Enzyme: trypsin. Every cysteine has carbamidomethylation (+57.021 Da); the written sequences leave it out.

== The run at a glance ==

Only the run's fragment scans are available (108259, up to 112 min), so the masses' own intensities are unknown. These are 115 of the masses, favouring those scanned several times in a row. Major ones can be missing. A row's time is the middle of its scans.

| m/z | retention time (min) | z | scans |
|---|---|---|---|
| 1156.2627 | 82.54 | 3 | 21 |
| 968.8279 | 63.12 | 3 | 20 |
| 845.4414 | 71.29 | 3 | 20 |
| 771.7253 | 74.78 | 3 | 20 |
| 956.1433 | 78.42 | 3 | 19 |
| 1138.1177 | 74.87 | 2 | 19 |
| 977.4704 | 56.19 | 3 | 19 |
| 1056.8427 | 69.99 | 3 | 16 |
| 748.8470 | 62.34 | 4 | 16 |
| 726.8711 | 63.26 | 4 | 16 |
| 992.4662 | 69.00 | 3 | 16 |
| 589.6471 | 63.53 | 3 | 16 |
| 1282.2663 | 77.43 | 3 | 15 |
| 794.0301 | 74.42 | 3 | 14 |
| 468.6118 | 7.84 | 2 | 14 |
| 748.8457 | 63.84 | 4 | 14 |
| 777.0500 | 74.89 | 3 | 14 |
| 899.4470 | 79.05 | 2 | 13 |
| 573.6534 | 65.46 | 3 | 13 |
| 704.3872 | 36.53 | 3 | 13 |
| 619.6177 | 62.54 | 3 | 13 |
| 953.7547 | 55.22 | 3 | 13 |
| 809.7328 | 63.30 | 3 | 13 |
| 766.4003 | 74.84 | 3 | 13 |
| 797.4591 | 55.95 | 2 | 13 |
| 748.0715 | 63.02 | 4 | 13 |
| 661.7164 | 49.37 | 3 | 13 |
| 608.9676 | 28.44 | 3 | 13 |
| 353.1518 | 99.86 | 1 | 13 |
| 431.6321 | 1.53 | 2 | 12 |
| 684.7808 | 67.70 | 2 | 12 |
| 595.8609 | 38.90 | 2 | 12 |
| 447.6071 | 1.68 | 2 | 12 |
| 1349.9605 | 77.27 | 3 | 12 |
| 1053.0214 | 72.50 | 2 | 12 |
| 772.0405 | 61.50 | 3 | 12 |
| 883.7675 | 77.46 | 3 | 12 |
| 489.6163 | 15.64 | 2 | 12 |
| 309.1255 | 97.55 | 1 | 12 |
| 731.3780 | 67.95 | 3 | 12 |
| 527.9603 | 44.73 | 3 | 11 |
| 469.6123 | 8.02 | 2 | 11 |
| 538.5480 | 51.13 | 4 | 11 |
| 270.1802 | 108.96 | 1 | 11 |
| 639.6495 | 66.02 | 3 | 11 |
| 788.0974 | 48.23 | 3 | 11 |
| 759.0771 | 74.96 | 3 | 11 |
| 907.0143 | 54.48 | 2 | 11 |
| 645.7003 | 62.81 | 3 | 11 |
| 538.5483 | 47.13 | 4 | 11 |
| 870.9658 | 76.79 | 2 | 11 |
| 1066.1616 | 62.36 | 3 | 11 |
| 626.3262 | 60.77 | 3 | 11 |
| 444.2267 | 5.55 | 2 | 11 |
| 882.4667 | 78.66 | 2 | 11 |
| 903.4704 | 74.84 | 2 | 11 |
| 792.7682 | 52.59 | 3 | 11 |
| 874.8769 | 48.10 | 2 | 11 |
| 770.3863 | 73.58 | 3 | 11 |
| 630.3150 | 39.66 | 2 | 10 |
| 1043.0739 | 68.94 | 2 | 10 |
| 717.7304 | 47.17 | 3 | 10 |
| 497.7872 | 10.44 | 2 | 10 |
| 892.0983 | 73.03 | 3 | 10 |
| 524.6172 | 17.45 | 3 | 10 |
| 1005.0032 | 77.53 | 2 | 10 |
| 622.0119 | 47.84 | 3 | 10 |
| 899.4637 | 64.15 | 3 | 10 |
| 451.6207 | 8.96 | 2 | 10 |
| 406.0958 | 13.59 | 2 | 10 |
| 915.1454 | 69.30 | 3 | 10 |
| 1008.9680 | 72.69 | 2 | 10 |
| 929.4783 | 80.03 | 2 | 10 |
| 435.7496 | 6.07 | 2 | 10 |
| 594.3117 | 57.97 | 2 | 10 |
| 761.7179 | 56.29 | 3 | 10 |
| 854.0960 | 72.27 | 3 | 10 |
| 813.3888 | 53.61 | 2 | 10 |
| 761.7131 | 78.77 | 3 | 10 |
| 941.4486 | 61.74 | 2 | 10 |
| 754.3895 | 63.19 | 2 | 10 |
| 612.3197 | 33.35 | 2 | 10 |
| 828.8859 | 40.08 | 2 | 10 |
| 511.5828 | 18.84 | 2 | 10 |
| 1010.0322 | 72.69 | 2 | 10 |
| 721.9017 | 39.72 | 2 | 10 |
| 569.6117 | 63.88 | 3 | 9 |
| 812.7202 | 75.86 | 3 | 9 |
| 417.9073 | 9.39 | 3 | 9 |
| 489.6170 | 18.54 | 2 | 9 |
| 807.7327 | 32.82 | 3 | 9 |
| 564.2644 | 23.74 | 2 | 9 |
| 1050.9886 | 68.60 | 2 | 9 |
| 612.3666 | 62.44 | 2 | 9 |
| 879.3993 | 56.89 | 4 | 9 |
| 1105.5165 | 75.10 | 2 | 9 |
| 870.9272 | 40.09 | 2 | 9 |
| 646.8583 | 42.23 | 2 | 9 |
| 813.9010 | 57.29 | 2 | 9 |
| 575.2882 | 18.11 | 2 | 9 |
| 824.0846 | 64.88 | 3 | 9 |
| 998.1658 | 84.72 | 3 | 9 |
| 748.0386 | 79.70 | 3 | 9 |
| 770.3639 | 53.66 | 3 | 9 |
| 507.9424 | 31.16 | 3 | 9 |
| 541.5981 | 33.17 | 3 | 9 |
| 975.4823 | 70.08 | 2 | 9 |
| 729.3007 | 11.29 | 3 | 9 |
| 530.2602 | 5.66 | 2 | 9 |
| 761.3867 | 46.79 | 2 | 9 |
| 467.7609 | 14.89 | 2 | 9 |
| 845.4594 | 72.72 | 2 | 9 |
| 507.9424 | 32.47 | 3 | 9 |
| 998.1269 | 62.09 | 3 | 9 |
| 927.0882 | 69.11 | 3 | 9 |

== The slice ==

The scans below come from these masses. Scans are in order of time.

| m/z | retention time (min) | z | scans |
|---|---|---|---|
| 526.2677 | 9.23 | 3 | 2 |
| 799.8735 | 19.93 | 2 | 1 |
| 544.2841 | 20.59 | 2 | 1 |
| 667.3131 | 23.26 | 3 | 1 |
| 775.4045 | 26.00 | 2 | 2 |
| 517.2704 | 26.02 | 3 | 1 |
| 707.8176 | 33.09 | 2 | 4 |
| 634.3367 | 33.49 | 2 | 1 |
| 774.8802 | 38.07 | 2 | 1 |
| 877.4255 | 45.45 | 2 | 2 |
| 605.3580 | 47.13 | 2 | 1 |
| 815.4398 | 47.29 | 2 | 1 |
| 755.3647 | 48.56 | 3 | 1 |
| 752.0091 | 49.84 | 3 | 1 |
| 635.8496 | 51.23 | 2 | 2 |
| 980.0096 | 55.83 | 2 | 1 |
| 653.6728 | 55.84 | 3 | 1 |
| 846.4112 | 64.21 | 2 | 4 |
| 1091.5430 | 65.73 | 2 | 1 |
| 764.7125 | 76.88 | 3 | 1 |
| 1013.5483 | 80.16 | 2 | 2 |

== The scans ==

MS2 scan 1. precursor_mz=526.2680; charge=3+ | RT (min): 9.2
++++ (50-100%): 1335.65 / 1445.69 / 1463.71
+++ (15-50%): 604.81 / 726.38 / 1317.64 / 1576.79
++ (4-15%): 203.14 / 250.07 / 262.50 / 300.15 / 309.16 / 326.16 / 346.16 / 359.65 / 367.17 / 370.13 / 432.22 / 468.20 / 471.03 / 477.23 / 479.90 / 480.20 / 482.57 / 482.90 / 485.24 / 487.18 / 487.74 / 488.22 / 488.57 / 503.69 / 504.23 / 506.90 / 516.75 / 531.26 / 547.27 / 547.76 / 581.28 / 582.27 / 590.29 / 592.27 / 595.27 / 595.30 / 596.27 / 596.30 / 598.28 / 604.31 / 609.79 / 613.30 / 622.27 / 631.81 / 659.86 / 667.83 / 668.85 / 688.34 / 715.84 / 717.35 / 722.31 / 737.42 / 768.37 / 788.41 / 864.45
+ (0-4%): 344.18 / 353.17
Peak identities: y12-H2O+ = 1445.69, y11+ = 1335.65, y12+ = 1463.71, y11-H2O+ = 1317.64, precursor+ = 1576.79, y6+ = 726.38, y9++ = 547.27, y12+++ = 488.57, y7++ = 432.22, y5+ = 613.30, b12++ = 715.84, y5-NH3+ = 596.27, y10-NH3++ = 595.30, y4+ = 485.24, y8-H2O++ = 487.74, b10++ = 590.29, internal ELT = 344.18
Likeliest peptide: IQELTEHLQSNHK
Match probability: 99%

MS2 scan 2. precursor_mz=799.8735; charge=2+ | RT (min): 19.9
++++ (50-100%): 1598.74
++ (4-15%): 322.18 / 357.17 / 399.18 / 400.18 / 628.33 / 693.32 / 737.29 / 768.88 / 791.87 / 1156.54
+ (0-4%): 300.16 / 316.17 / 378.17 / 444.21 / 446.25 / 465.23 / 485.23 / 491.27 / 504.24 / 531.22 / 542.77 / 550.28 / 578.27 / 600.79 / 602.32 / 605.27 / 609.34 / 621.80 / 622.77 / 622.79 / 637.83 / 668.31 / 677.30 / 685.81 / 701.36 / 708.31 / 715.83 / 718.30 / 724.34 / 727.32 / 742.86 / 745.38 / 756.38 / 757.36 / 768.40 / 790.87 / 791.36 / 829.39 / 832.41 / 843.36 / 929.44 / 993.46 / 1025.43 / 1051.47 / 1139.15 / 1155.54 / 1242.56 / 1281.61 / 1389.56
Peak identities: precursor+ = 1598.74, b3+ = 357.17, y5+ = 628.33, y8++ = 465.23, y12-NH3++ = 677.30, y10++ = 578.27, b13-NH3++ = 718.30, y4+ = 491.27, y11+ = 1242.56, y8+ = 929.44, b4+ = 444.21, y10+ = 1155.54, precursor-NH3++ = 791.36, y11++ = 621.80, y3+ = 378.17, y6+ = 757.36, y12++ = 685.81, precursor-H2O++ = 790.87
Likeliest peptide: DLQSPETAEHLCAK
Match probability: 99%

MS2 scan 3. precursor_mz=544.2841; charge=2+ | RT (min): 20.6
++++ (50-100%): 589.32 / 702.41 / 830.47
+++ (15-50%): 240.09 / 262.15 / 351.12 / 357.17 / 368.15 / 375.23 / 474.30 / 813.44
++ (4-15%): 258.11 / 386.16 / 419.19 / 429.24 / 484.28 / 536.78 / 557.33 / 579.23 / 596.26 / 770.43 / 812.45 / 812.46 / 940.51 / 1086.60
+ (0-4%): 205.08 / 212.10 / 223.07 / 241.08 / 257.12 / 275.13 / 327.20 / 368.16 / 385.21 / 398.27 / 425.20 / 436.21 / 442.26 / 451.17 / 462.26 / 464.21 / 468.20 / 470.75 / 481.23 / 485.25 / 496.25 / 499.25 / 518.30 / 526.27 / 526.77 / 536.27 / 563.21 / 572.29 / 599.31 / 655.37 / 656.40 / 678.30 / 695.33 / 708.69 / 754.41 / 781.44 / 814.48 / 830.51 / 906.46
Peak identities: y5+ = 589.32, y7+ = 830.47, y6+ = 702.41, y4+ = 474.30, b3-H2O+ = 368.15, y3+ = 375.23, y7-NH3+ = 813.44, y2+ = 262.15, b2-H2O+ = 240.09, b3+ = 386.16, y8-H2O+ = 940.51, b2+ = 258.11, b5-H2O+ = 596.26, y7-H2O+ = 812.46, internal QQ = 257.12, b4-H2O+ = 481.23, b2-NH3+ = 241.08, b4+ = 499.25, b6-H2O+ = 695.33, y5-NH3+ = 572.29
Likeliest peptide: EQQLDVISR
Match probability: 99%

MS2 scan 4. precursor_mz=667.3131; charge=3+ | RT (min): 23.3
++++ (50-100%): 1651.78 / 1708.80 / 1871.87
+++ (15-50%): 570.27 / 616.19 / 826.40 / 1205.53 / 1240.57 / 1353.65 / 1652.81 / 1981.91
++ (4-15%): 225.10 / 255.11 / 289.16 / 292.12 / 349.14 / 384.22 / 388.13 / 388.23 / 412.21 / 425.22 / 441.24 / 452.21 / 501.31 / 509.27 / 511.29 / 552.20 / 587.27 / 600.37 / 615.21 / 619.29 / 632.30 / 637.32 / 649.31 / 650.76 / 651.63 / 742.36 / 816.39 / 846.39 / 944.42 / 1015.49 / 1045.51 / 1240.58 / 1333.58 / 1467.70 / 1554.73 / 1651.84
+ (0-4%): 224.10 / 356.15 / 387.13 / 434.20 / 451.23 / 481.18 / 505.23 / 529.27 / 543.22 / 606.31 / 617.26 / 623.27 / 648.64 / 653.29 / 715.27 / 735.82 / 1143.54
Peak identities: y16+ = 1708.80, y15+ = 1651.78, y17+ = 1871.87, y15++ = 826.40, y16+++ = 570.27, y12+ = 1353.65, y14+ = 1554.73, y13+ = 1467.70, b4+ = 349.14, b8-H2O+ = 742.36, y11+ = 1240.58, y16-NH3++ = 846.39, y9+ = 1015.49, y8+ = 944.42, internal PSNLP = 509.27, internal HS = 225.10, internal GPSN = 356.15, y10+ = 1143.54
Likeliest peptide: GAYGPSNLPQAEETDHSVK
Match probability: 98%

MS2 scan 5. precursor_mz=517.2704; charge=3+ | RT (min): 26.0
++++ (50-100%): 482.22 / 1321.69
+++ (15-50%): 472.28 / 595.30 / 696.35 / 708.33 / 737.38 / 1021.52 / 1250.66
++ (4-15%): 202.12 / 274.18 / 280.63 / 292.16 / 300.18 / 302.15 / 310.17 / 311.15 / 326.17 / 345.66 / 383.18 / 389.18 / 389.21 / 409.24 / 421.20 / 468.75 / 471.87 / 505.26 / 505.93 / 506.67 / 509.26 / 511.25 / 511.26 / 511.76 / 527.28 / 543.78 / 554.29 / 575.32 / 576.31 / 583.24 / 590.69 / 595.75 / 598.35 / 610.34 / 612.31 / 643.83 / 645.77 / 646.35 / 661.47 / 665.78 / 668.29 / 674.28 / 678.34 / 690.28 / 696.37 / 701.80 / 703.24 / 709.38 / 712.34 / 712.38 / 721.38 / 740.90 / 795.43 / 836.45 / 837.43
Peak identities: y12+ = 1321.69, y4+ = 482.22, y6+ = 696.35, y5+ = 595.30, b7-H2O+ = 737.38, y9+ = 1021.52, y11+ = 1250.66, b8-H2O+ = 836.45, y6-H2O+ = 678.34, y2+ = 310.17, b4-H2O+ = 383.18, y7+ = 795.43, b12-NH3++ = 612.31, internal PEV = 326.17, y7-H2O++ = 389.21, y2-H2O+ = 292.16, y9++ = 511.26, b8-NH3+ = 837.43
Likeliest peptide: EVATKPEVTLGDYK
Match probability: 99%

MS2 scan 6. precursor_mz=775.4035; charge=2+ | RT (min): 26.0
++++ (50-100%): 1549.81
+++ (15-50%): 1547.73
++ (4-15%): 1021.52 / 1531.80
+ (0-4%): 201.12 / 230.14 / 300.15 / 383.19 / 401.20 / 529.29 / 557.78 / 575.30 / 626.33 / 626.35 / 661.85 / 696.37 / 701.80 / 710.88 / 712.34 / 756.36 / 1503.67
Peak identities: precursor+ = 1549.81, y9+ = 1021.52, b4+ = 401.20, y13++ = 710.88, b4-H2O+ = 383.19, a2+ = 201.12, b5+ = 529.29, b3+ = 300.15, b6+ = 626.35, y10++ = 575.30
Likeliest peptide: EVATKPEVTLGDYK
Match probability: 90%

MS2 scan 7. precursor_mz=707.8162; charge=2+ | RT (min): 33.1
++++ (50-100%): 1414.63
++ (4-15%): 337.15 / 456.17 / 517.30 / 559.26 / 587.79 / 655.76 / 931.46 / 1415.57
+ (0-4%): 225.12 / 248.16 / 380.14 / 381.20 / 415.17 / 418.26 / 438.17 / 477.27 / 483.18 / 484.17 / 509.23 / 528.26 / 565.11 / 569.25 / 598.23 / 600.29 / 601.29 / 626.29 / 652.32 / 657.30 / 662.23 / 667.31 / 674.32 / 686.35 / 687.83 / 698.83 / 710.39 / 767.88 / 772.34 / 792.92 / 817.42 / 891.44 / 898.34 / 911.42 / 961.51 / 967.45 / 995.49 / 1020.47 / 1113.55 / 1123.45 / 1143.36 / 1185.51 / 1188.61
Peak identities: y4+ = 517.30, y9++ = 587.79, y7+ = 931.46, y10++ = 652.32, b9-NH3+ = 1123.45, precursor-H2O++ = 698.83, y6+ = 817.42, b5+ = 598.23, b7+ = 898.34
Likeliest peptide: [Gln->pyro-Glu]-QEGWNYHLEQK
Match probability: 75%

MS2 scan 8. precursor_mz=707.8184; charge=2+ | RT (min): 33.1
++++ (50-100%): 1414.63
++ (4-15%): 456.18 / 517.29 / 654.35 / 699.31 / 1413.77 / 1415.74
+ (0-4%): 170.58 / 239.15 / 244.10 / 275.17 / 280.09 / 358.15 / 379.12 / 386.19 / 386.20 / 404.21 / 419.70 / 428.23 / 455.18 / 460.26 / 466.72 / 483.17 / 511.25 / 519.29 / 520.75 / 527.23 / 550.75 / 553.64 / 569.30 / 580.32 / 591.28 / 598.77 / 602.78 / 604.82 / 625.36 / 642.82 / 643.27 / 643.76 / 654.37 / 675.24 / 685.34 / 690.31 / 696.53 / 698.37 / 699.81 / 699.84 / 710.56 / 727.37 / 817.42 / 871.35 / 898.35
Peak identities: precursor+ = 1414.63, precursor-NH3++ = 699.31, y4+ = 517.29, y5+ = 654.35, y6+ = 817.42, b7+ = 898.35, y3-H2O+ = 386.20, y3+ = 404.21, y8-NH3++ = 550.75, y2+ = 275.17, b3-H2O+ = 280.09
Likeliest peptide: [Gln->pyro-Glu]-QEGWNYHLEQK
Match probability: 85%

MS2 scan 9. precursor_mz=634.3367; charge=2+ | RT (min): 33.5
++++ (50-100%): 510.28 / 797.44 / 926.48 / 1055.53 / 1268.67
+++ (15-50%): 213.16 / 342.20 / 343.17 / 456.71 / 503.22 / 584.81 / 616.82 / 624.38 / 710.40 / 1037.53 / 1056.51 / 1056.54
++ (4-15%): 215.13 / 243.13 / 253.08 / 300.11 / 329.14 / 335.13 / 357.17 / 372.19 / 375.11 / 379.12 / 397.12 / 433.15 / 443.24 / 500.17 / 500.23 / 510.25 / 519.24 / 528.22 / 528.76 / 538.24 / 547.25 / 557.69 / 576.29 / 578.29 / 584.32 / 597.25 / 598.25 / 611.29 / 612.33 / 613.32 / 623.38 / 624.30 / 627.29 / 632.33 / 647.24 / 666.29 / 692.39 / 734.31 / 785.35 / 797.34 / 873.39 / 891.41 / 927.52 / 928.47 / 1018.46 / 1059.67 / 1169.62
Peak identities: y7+ = 797.44, y9+ = 1055.53, y4+ = 510.28, y8+ = 926.48, y10++ = 584.81, y6+ = 710.40, b3+ = 342.20, b2+ = 213.16, internal EESS = 433.15, y5+ = 623.38, y10-NH3++ = 576.29, y6-H2O+ = 692.39, b6-H2O+ = 627.29
Likeliest peptide: VIEESSISYIK
Match probability: 99%

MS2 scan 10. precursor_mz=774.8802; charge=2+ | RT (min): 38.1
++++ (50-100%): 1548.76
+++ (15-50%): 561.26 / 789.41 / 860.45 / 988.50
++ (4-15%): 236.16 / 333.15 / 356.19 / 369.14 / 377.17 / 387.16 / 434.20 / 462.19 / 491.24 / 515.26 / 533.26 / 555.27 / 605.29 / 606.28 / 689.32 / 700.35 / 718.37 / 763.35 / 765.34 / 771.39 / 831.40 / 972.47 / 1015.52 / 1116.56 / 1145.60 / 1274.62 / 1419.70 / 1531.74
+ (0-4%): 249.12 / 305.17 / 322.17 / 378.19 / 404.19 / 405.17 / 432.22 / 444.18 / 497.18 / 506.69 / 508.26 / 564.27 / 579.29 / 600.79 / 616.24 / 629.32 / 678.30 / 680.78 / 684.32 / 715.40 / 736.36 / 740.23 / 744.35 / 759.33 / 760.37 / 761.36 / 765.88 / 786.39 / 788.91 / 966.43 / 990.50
Peak identities: precursor+ = 1548.76, y9+ = 860.45, b6+ = 561.26, y10+ = 988.50, y8+ = 789.41, y5+ = 491.24, y7+ = 718.37, y6+ = 605.29, b7+ = 689.32, y7-H2O+ = 700.35, a5+ = 434.20, b5+ = 462.19, y8-H2O+ = 771.39, b9+ = 831.40, b4-H2O+ = 387.16, y13-NH3+ = 1274.62, b4+ = 405.17, precursor-H2O++ = 765.88, internal FGVQ = 432.22, b8+ = 760.37, b5-H2O+ = 444.18
Likeliest peptide: AGEFGVQAALNGETGK
Match probability: 90%

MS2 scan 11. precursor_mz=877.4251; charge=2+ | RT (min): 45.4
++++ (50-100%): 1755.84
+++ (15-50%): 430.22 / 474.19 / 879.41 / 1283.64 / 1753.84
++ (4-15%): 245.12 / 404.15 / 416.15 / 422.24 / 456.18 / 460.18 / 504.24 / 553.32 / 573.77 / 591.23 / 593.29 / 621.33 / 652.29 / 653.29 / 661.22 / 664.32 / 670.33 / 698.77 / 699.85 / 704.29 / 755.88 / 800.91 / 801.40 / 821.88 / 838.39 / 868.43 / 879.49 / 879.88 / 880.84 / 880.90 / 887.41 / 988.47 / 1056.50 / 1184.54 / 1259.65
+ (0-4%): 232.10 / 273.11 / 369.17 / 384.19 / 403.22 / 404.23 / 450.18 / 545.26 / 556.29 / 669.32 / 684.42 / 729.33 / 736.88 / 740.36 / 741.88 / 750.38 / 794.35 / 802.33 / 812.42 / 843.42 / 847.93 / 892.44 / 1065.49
Peak identities: nothing assigned
Likeliest peptide: no confident match

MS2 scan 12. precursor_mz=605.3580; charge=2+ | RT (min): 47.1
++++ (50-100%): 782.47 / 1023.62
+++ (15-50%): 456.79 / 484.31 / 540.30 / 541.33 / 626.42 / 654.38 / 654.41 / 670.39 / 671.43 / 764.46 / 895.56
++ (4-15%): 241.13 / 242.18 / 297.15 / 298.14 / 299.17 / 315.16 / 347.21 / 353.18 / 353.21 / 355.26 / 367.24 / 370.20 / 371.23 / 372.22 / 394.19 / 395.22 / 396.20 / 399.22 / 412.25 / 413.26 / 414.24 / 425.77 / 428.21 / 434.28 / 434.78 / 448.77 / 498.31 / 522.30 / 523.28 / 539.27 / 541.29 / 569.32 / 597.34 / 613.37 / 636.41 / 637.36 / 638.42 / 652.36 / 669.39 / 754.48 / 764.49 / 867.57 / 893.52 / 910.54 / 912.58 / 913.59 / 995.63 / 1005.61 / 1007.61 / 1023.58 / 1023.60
Peak identities: b9+ = 1023.62, b7+ = 782.47, b6+ = 654.41, b8+ = 895.56, b5+ = 541.33, y10-NH3++ = 540.30, b4+ = 484.31, b7-H2O+ = 764.46, a6+ = 626.42, b6-H2O+ = 636.41, y6-NH3+ = 652.36, b3+ = 371.23, a8+ = 867.57, y3-NH3+ = 298.14, a7+ = 754.48, y6+ = 669.39, b2+ = 242.18, y3+ = 315.16, b3-H2O+ = 353.21, internal GLQ = 299.17
Likeliest peptide: LKELGLQLQPA
Match probability: 99%

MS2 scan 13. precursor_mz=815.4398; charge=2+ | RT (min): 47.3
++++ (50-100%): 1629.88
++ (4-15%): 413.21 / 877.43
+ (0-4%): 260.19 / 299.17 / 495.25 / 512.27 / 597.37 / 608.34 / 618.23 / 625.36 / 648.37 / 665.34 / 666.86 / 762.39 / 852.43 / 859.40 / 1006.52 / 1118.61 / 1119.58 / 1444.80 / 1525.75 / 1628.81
Peak identities: precursor+ = 1629.88, y7+ = 877.43, b4+ = 413.21, b5+ = 512.27, y12+ = 1444.80, b6+ = 625.36, a6+ = 597.37, y5+ = 665.34, b5-NH3+ = 495.25, y9+ = 1118.61, b3+ = 299.17, b6-NH3+ = 608.34, y7-H2O+ = 859.40
Likeliest peptide: ANINVLKPDEEFIK
Match probability: 99%

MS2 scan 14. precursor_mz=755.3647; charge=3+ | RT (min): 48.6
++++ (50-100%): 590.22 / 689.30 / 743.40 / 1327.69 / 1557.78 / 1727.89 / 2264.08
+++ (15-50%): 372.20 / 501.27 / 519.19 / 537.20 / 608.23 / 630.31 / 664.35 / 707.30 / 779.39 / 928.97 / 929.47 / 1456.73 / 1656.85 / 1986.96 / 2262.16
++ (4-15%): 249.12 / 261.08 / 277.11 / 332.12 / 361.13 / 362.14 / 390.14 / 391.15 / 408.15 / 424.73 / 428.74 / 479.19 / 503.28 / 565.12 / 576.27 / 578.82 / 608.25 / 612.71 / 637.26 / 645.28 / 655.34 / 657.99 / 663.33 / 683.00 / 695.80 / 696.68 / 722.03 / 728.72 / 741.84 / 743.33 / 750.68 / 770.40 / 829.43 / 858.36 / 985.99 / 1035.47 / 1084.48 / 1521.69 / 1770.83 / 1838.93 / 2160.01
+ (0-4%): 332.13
Peak identities: nothing assigned
Likeliest peptide: unassigned

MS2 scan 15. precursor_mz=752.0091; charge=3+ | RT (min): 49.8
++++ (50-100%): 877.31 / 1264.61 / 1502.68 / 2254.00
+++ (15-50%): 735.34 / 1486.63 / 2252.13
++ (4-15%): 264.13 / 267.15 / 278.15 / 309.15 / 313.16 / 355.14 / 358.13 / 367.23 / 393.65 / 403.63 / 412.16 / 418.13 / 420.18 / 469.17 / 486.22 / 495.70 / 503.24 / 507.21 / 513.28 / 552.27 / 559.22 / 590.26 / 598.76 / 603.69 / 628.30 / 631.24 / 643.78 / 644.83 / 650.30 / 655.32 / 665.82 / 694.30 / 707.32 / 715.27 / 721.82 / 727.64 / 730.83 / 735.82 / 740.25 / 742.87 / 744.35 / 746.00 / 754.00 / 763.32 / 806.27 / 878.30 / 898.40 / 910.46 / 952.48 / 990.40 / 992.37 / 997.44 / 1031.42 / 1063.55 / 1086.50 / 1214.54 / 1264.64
Peak identities: precursor+ = 2254.00, b7+ = 877.31, b8+ = 990.40, y10+ = 1264.64, b4+ = 559.22, b8++ = 495.70, b3-H2O+ = 412.16, y7+ = 910.46, precursor-H2O+++ = 746.00, b6+ = 806.27
Likeliest peptide: HEYESCAIPEQMFEDIKK
Match probability: 90%

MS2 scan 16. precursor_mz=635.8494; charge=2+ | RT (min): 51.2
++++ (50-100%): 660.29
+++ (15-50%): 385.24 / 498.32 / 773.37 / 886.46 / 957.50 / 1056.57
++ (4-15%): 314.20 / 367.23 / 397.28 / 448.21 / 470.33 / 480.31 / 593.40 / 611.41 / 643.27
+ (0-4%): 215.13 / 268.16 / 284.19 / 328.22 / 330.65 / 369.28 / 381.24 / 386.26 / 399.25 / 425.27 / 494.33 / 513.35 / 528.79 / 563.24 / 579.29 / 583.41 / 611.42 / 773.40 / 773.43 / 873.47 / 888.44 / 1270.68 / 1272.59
Peak identities: y6+ = 660.29, y7+ = 773.37, b4+ = 385.24, y9+ = 957.50, y10+ = 1056.57, b5+ = 498.32, y8+ = 886.46, b5-H2O+ = 480.31, b3+ = 314.20, y4+ = 448.21, b6-H2O+ = 593.40, b6+ = 611.41, a5+ = 470.33, internal IVAL = 397.28, b4-H2O+ = 367.23, y6-NH3+ = 643.27, b2+ = 215.13, y6++ = 330.65, y10++ = 528.79, a6+ = 583.41, y5+ = 563.24
Likeliest peptide: TIVALLPDTGDR
Match probability: 99%

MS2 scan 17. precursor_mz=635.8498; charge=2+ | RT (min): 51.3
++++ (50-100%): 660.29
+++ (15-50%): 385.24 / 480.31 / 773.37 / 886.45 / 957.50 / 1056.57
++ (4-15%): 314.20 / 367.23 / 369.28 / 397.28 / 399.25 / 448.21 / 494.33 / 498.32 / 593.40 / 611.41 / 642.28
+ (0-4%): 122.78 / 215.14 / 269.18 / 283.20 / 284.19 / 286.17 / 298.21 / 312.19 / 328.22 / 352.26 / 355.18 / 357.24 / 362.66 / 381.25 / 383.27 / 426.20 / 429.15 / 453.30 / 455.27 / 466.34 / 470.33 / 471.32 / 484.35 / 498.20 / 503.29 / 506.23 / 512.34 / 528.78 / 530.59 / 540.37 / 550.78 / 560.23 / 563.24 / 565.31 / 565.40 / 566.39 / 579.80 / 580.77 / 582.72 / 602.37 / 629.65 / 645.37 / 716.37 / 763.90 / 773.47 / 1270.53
Same precursor as scan 16 and at about the same time. Recurring here: that scan's y4+, y5+, y6+, y7+, y8+, y9+, y10+ and y10++.
Peak identities: y6+ = 660.29, y7+ = 773.37, y8+ = 886.45, y9+ = 957.50, b4+ = 385.24, b5-H2O+ = 480.31, y10+ = 1056.57, b3+ = 314.20, b5+ = 498.32, y4+ = 448.21, b6-H2O+ = 593.40, internal IVAL = 397.28, b6+ = 611.41, b4-H2O+ = 367.23, y6-H2O+ = 642.28, a5+ = 470.33, a4+ = 357.24, b2+ = 215.14, internal IVA = 284.19, y10++ = 528.78, y5+ = 563.24
Likeliest peptide: TIVALLPDTGDR
Match probability: 99%

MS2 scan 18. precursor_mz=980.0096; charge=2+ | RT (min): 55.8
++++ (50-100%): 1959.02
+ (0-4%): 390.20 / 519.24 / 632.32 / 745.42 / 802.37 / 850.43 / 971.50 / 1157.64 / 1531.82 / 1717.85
Peak identities: y6+ = 745.42, y13+ = 1531.82, y3+ = 390.20, y4+ = 519.24, y5+ = 632.32, b8+ = 802.37, y15+ = 1717.85, precursor-NH3++ = 971.50, y10+ = 1157.64, y15-H2O++ = 850.43
Likeliest peptide: AAVADMKDGEIILLENTR
Match probability: 90%

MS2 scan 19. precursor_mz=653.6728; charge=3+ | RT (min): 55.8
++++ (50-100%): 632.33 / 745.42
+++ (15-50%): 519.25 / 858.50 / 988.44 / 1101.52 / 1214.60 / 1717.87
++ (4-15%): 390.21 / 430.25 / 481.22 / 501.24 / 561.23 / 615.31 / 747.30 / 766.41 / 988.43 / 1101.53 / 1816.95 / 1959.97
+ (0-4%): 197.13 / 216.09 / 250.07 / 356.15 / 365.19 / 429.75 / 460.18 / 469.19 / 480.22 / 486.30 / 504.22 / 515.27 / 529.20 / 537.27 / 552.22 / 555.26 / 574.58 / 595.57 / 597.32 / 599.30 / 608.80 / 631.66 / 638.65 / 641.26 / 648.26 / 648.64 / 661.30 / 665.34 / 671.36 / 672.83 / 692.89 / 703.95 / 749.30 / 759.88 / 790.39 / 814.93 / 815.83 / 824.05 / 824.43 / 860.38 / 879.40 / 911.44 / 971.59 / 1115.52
Same neutral mass as scan 18, at another charge and at about the same time. Recurring here: scan 18's y3+, y4+, y5+, y6+ and y15+.
Peak identities: y5+ = 632.33, y6+ = 745.42, y4+ = 519.25, y15+ = 1717.87, y7+ = 858.50, b10+ = 988.44, b12+ = 1214.60, y16+ = 1816.95, y5-NH3+ = 615.31, y3+ = 390.21, b11+ = 1101.53, y13++ = 766.41, y4-H2O+ = 501.24, y8++ = 486.30, y14-H2O++ = 814.93, y7++ = 429.75, b12-NH3++ = 599.30, y8+ = 971.59
Likeliest peptide: AAVADMKDGEIILLENTR
Match probability: 99%

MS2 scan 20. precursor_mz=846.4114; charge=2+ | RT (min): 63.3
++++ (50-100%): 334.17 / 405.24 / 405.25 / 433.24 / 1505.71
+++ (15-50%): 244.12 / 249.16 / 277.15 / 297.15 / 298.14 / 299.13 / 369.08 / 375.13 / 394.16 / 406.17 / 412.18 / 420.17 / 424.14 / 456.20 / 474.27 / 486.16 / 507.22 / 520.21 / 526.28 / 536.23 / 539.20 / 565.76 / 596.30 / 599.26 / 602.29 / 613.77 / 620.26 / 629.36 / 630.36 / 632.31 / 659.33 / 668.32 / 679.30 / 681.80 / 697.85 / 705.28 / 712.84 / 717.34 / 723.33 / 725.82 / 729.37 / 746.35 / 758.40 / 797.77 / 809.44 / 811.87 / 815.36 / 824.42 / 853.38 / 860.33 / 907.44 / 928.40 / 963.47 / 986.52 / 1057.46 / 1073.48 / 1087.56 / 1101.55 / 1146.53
Peak identities: b4+ = 433.24, b3+ = 334.17, b13+ = 1505.71, b9+ = 986.52, b2+ = 277.15, b7+ = 758.40, internal YNQ = 406.17, a2+ = 249.16, internal NYNQ = 520.21, y3-NH3+ = 298.14, y3-H2O+ = 297.15, b6+ = 629.36, y4-NH3+ = 412.18
Likeliest peptide: YIGVPVEDINYNQPA
Match probability: 99%

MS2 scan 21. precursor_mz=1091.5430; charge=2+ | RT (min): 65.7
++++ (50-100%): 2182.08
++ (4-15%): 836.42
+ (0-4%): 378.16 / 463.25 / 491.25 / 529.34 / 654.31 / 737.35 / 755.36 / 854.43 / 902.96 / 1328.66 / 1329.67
Peak identities: precursor+ = 2182.08, b7-H2O+ = 836.42, y4+ = 529.34, b3+ = 378.16, b6+ = 755.36, b6-H2O+ = 737.35, b5+ = 654.31, y11+ M+1 = 1329.67, y11+ = 1328.66, b4+ = 491.25, b7+ = 854.43, y15++ = 902.96, a4+ = 463.25
Likeliest peptide: DVYLYTVPDTHAYDLQIR
Match probability: 90%

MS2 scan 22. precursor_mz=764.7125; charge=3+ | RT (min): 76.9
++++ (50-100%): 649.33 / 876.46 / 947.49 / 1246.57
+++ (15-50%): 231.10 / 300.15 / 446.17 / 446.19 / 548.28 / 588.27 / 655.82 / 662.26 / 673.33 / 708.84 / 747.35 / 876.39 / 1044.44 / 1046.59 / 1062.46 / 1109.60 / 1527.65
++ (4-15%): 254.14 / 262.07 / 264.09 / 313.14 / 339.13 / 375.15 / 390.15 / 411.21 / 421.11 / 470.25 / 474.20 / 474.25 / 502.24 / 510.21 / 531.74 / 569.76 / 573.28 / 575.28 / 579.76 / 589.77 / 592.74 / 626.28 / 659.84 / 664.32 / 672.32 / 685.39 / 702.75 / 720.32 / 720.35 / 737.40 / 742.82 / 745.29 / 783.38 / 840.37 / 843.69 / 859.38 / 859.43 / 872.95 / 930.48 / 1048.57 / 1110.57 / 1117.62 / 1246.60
Peak identities: y8+ = 947.49, b13+ = 1246.57, y7+ = 876.46, y5+ = 649.33, b11+ = 1062.46, y4+ = 548.28, b11-H2O+ = 1044.44, y9+ = 1046.59, b7+ = 662.26, b5+ = 446.19, b9+ = 876.39, internal ET = 231.10, y8++ = 474.25, y7-NH3+ = 859.43, b4+ = 375.15, y10+ = 1117.62, b8-H2O+ = 745.29, y8-NH3+ = 930.48
Likeliest peptide: SGETADTTIADLAVALNTCQIK
Match probability: 99%

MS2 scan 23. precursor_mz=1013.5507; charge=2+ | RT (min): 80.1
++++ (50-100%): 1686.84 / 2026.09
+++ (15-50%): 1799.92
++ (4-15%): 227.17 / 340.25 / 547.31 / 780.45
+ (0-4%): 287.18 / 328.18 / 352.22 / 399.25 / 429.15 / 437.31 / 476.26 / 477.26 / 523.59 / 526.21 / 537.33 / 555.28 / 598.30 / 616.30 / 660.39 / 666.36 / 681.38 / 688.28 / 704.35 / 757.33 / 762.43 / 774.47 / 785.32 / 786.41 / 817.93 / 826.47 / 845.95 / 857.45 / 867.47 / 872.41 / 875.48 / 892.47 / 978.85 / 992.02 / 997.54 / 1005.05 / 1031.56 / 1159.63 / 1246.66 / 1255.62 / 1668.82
Peak identities: precursor+ = 2026.09, y15+ = 1686.84, y16+ = 1799.92, b3+ = 340.25, y5+ = 547.31, b7+ = 780.45, y6+ = 660.39, y11+ = 1246.66, b6+ = 681.38, y15-H2O+ = 1668.82, b7-H2O+ = 762.43, y4+ = 476.26, y9+ = 1031.56, y10+ = 1159.63, b8+ = 867.47, precursor-NH3++ = 1005.05, b4+ = 437.31
Likeliest peptide: ILLPEDVSQEELLATIDK
Match probability: 99%

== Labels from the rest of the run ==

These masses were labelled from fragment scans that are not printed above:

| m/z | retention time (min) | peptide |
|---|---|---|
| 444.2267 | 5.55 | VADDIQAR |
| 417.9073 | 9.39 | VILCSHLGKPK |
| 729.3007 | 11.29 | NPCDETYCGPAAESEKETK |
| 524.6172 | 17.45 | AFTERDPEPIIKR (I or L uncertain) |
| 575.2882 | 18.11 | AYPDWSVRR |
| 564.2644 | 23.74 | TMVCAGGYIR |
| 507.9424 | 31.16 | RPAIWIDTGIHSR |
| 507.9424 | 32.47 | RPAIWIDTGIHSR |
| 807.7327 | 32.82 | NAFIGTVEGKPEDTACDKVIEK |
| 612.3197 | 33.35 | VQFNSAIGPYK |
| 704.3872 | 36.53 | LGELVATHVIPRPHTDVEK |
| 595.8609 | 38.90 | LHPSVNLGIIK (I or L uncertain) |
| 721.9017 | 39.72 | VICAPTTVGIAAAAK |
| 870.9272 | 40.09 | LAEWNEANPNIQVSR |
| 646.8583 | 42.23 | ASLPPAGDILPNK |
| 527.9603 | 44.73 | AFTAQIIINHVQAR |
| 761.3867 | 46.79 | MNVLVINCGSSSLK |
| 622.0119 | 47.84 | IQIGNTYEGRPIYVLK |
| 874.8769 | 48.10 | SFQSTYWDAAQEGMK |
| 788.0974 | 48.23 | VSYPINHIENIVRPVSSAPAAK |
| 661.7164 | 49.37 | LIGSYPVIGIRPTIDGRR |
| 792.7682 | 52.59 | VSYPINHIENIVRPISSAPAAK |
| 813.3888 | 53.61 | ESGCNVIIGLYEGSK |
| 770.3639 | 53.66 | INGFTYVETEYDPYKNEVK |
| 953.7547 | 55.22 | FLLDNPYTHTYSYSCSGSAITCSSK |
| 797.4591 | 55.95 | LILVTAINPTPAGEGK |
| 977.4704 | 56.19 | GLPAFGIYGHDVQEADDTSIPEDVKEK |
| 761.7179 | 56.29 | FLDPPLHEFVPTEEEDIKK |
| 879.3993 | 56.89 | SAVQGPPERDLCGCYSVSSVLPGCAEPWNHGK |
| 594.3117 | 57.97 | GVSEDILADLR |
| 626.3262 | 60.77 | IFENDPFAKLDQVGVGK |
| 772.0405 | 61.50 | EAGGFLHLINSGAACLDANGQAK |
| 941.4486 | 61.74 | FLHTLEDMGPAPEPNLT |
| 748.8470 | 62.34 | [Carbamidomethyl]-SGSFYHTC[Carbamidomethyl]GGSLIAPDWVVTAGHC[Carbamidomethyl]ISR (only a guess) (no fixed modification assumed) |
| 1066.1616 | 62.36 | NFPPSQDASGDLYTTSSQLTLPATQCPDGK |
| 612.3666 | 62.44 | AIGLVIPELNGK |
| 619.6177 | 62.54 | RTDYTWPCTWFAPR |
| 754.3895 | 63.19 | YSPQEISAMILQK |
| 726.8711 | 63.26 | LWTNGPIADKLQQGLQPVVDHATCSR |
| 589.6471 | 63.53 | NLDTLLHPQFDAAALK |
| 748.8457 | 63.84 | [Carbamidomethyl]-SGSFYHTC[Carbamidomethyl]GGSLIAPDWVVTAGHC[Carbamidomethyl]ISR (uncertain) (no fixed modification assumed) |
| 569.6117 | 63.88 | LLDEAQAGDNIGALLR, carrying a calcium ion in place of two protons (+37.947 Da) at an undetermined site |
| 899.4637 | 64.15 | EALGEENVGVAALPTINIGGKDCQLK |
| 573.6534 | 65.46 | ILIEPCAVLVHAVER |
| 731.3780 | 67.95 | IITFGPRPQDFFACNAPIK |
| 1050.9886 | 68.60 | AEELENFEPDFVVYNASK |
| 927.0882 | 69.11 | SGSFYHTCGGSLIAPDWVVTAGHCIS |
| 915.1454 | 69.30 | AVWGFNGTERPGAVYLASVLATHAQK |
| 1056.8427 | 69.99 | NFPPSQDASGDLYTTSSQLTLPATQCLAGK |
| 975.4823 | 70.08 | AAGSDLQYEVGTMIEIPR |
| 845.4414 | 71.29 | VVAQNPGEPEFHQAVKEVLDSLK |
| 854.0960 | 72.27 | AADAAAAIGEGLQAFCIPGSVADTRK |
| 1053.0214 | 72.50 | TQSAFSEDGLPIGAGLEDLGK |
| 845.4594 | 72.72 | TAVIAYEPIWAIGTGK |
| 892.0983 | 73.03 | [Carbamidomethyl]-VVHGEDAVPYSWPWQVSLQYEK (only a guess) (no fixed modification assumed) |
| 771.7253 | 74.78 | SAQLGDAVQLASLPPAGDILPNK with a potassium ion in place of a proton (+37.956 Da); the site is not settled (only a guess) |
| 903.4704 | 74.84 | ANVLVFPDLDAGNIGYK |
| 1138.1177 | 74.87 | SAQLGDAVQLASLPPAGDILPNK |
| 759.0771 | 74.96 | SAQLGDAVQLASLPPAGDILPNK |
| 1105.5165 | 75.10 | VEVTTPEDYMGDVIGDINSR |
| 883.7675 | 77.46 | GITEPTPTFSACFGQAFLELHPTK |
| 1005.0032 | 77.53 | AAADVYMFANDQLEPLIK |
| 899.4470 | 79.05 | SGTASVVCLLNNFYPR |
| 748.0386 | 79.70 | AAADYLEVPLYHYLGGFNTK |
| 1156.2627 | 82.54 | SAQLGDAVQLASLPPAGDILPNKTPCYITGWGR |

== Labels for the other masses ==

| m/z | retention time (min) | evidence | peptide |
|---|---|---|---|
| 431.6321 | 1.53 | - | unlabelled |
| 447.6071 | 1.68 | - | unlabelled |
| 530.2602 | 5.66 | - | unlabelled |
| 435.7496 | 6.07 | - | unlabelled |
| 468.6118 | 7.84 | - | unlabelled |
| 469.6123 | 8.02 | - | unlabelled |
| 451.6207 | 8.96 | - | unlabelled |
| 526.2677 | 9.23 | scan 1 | IQELTEHLQSNHK |
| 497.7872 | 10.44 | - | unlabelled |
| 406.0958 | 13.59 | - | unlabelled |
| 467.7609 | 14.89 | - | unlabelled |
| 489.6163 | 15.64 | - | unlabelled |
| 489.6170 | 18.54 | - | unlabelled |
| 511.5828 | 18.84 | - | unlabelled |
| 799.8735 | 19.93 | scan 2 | DLQSPETAEHLCAK |
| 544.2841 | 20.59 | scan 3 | EQQLDVISR |
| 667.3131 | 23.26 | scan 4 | GAYGPSNLPQAEETDHSVK |
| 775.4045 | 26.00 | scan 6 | EVATKPEVTLGDYK |
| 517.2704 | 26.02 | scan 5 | EVATKPEVTLGDYK |
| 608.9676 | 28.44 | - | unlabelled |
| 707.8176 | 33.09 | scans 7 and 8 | [Gln->pyro-Glu]-QEGWNYHLEQK |
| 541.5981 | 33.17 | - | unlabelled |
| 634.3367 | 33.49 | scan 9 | VIEESSISYIK |
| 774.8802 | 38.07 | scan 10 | AGEFGVQAALNGETGK |
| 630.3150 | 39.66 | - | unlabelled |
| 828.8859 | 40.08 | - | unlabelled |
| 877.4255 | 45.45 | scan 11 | unlabelled |
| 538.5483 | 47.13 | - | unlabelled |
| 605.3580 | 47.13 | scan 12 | LKELGLQLQPA |
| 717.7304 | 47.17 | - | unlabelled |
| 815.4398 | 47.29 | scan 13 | ANINVLKPDEEFIK |
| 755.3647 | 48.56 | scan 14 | unlabelled |
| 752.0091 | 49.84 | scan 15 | HEYESCAIPEQMFEDIKK |
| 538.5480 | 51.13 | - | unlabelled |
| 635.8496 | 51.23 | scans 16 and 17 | TIVALLPDTGDR |
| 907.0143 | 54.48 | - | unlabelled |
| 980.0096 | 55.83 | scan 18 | AAVADMKDGEIILLENTR |
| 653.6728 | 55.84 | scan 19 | AAVADMKDGEIILLENTR |
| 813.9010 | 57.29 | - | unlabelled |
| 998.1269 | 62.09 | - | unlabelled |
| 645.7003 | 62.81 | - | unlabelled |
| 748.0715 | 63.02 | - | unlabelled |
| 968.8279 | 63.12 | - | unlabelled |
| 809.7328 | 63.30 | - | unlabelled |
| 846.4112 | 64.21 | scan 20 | YIGVPVEDINYNQPA |
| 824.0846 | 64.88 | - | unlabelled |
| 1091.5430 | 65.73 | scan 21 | DVYLYTVPDTHAYDLQIR |
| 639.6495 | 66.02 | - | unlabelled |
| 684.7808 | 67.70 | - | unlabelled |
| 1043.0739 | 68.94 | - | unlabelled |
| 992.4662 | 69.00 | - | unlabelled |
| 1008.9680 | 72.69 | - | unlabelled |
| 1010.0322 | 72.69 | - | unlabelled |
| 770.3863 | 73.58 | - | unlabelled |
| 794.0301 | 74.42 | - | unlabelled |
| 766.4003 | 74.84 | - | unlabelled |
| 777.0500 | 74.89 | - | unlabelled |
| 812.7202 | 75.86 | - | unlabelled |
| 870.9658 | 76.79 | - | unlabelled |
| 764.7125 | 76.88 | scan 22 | SGETADTTIADLAVALNTCQIK |
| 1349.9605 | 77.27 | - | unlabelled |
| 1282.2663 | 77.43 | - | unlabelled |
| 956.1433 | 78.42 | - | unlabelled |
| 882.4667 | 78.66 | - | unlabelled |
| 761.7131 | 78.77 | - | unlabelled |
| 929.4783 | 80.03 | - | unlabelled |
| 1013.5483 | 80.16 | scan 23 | ILLPEDVSQEELLATIDK |
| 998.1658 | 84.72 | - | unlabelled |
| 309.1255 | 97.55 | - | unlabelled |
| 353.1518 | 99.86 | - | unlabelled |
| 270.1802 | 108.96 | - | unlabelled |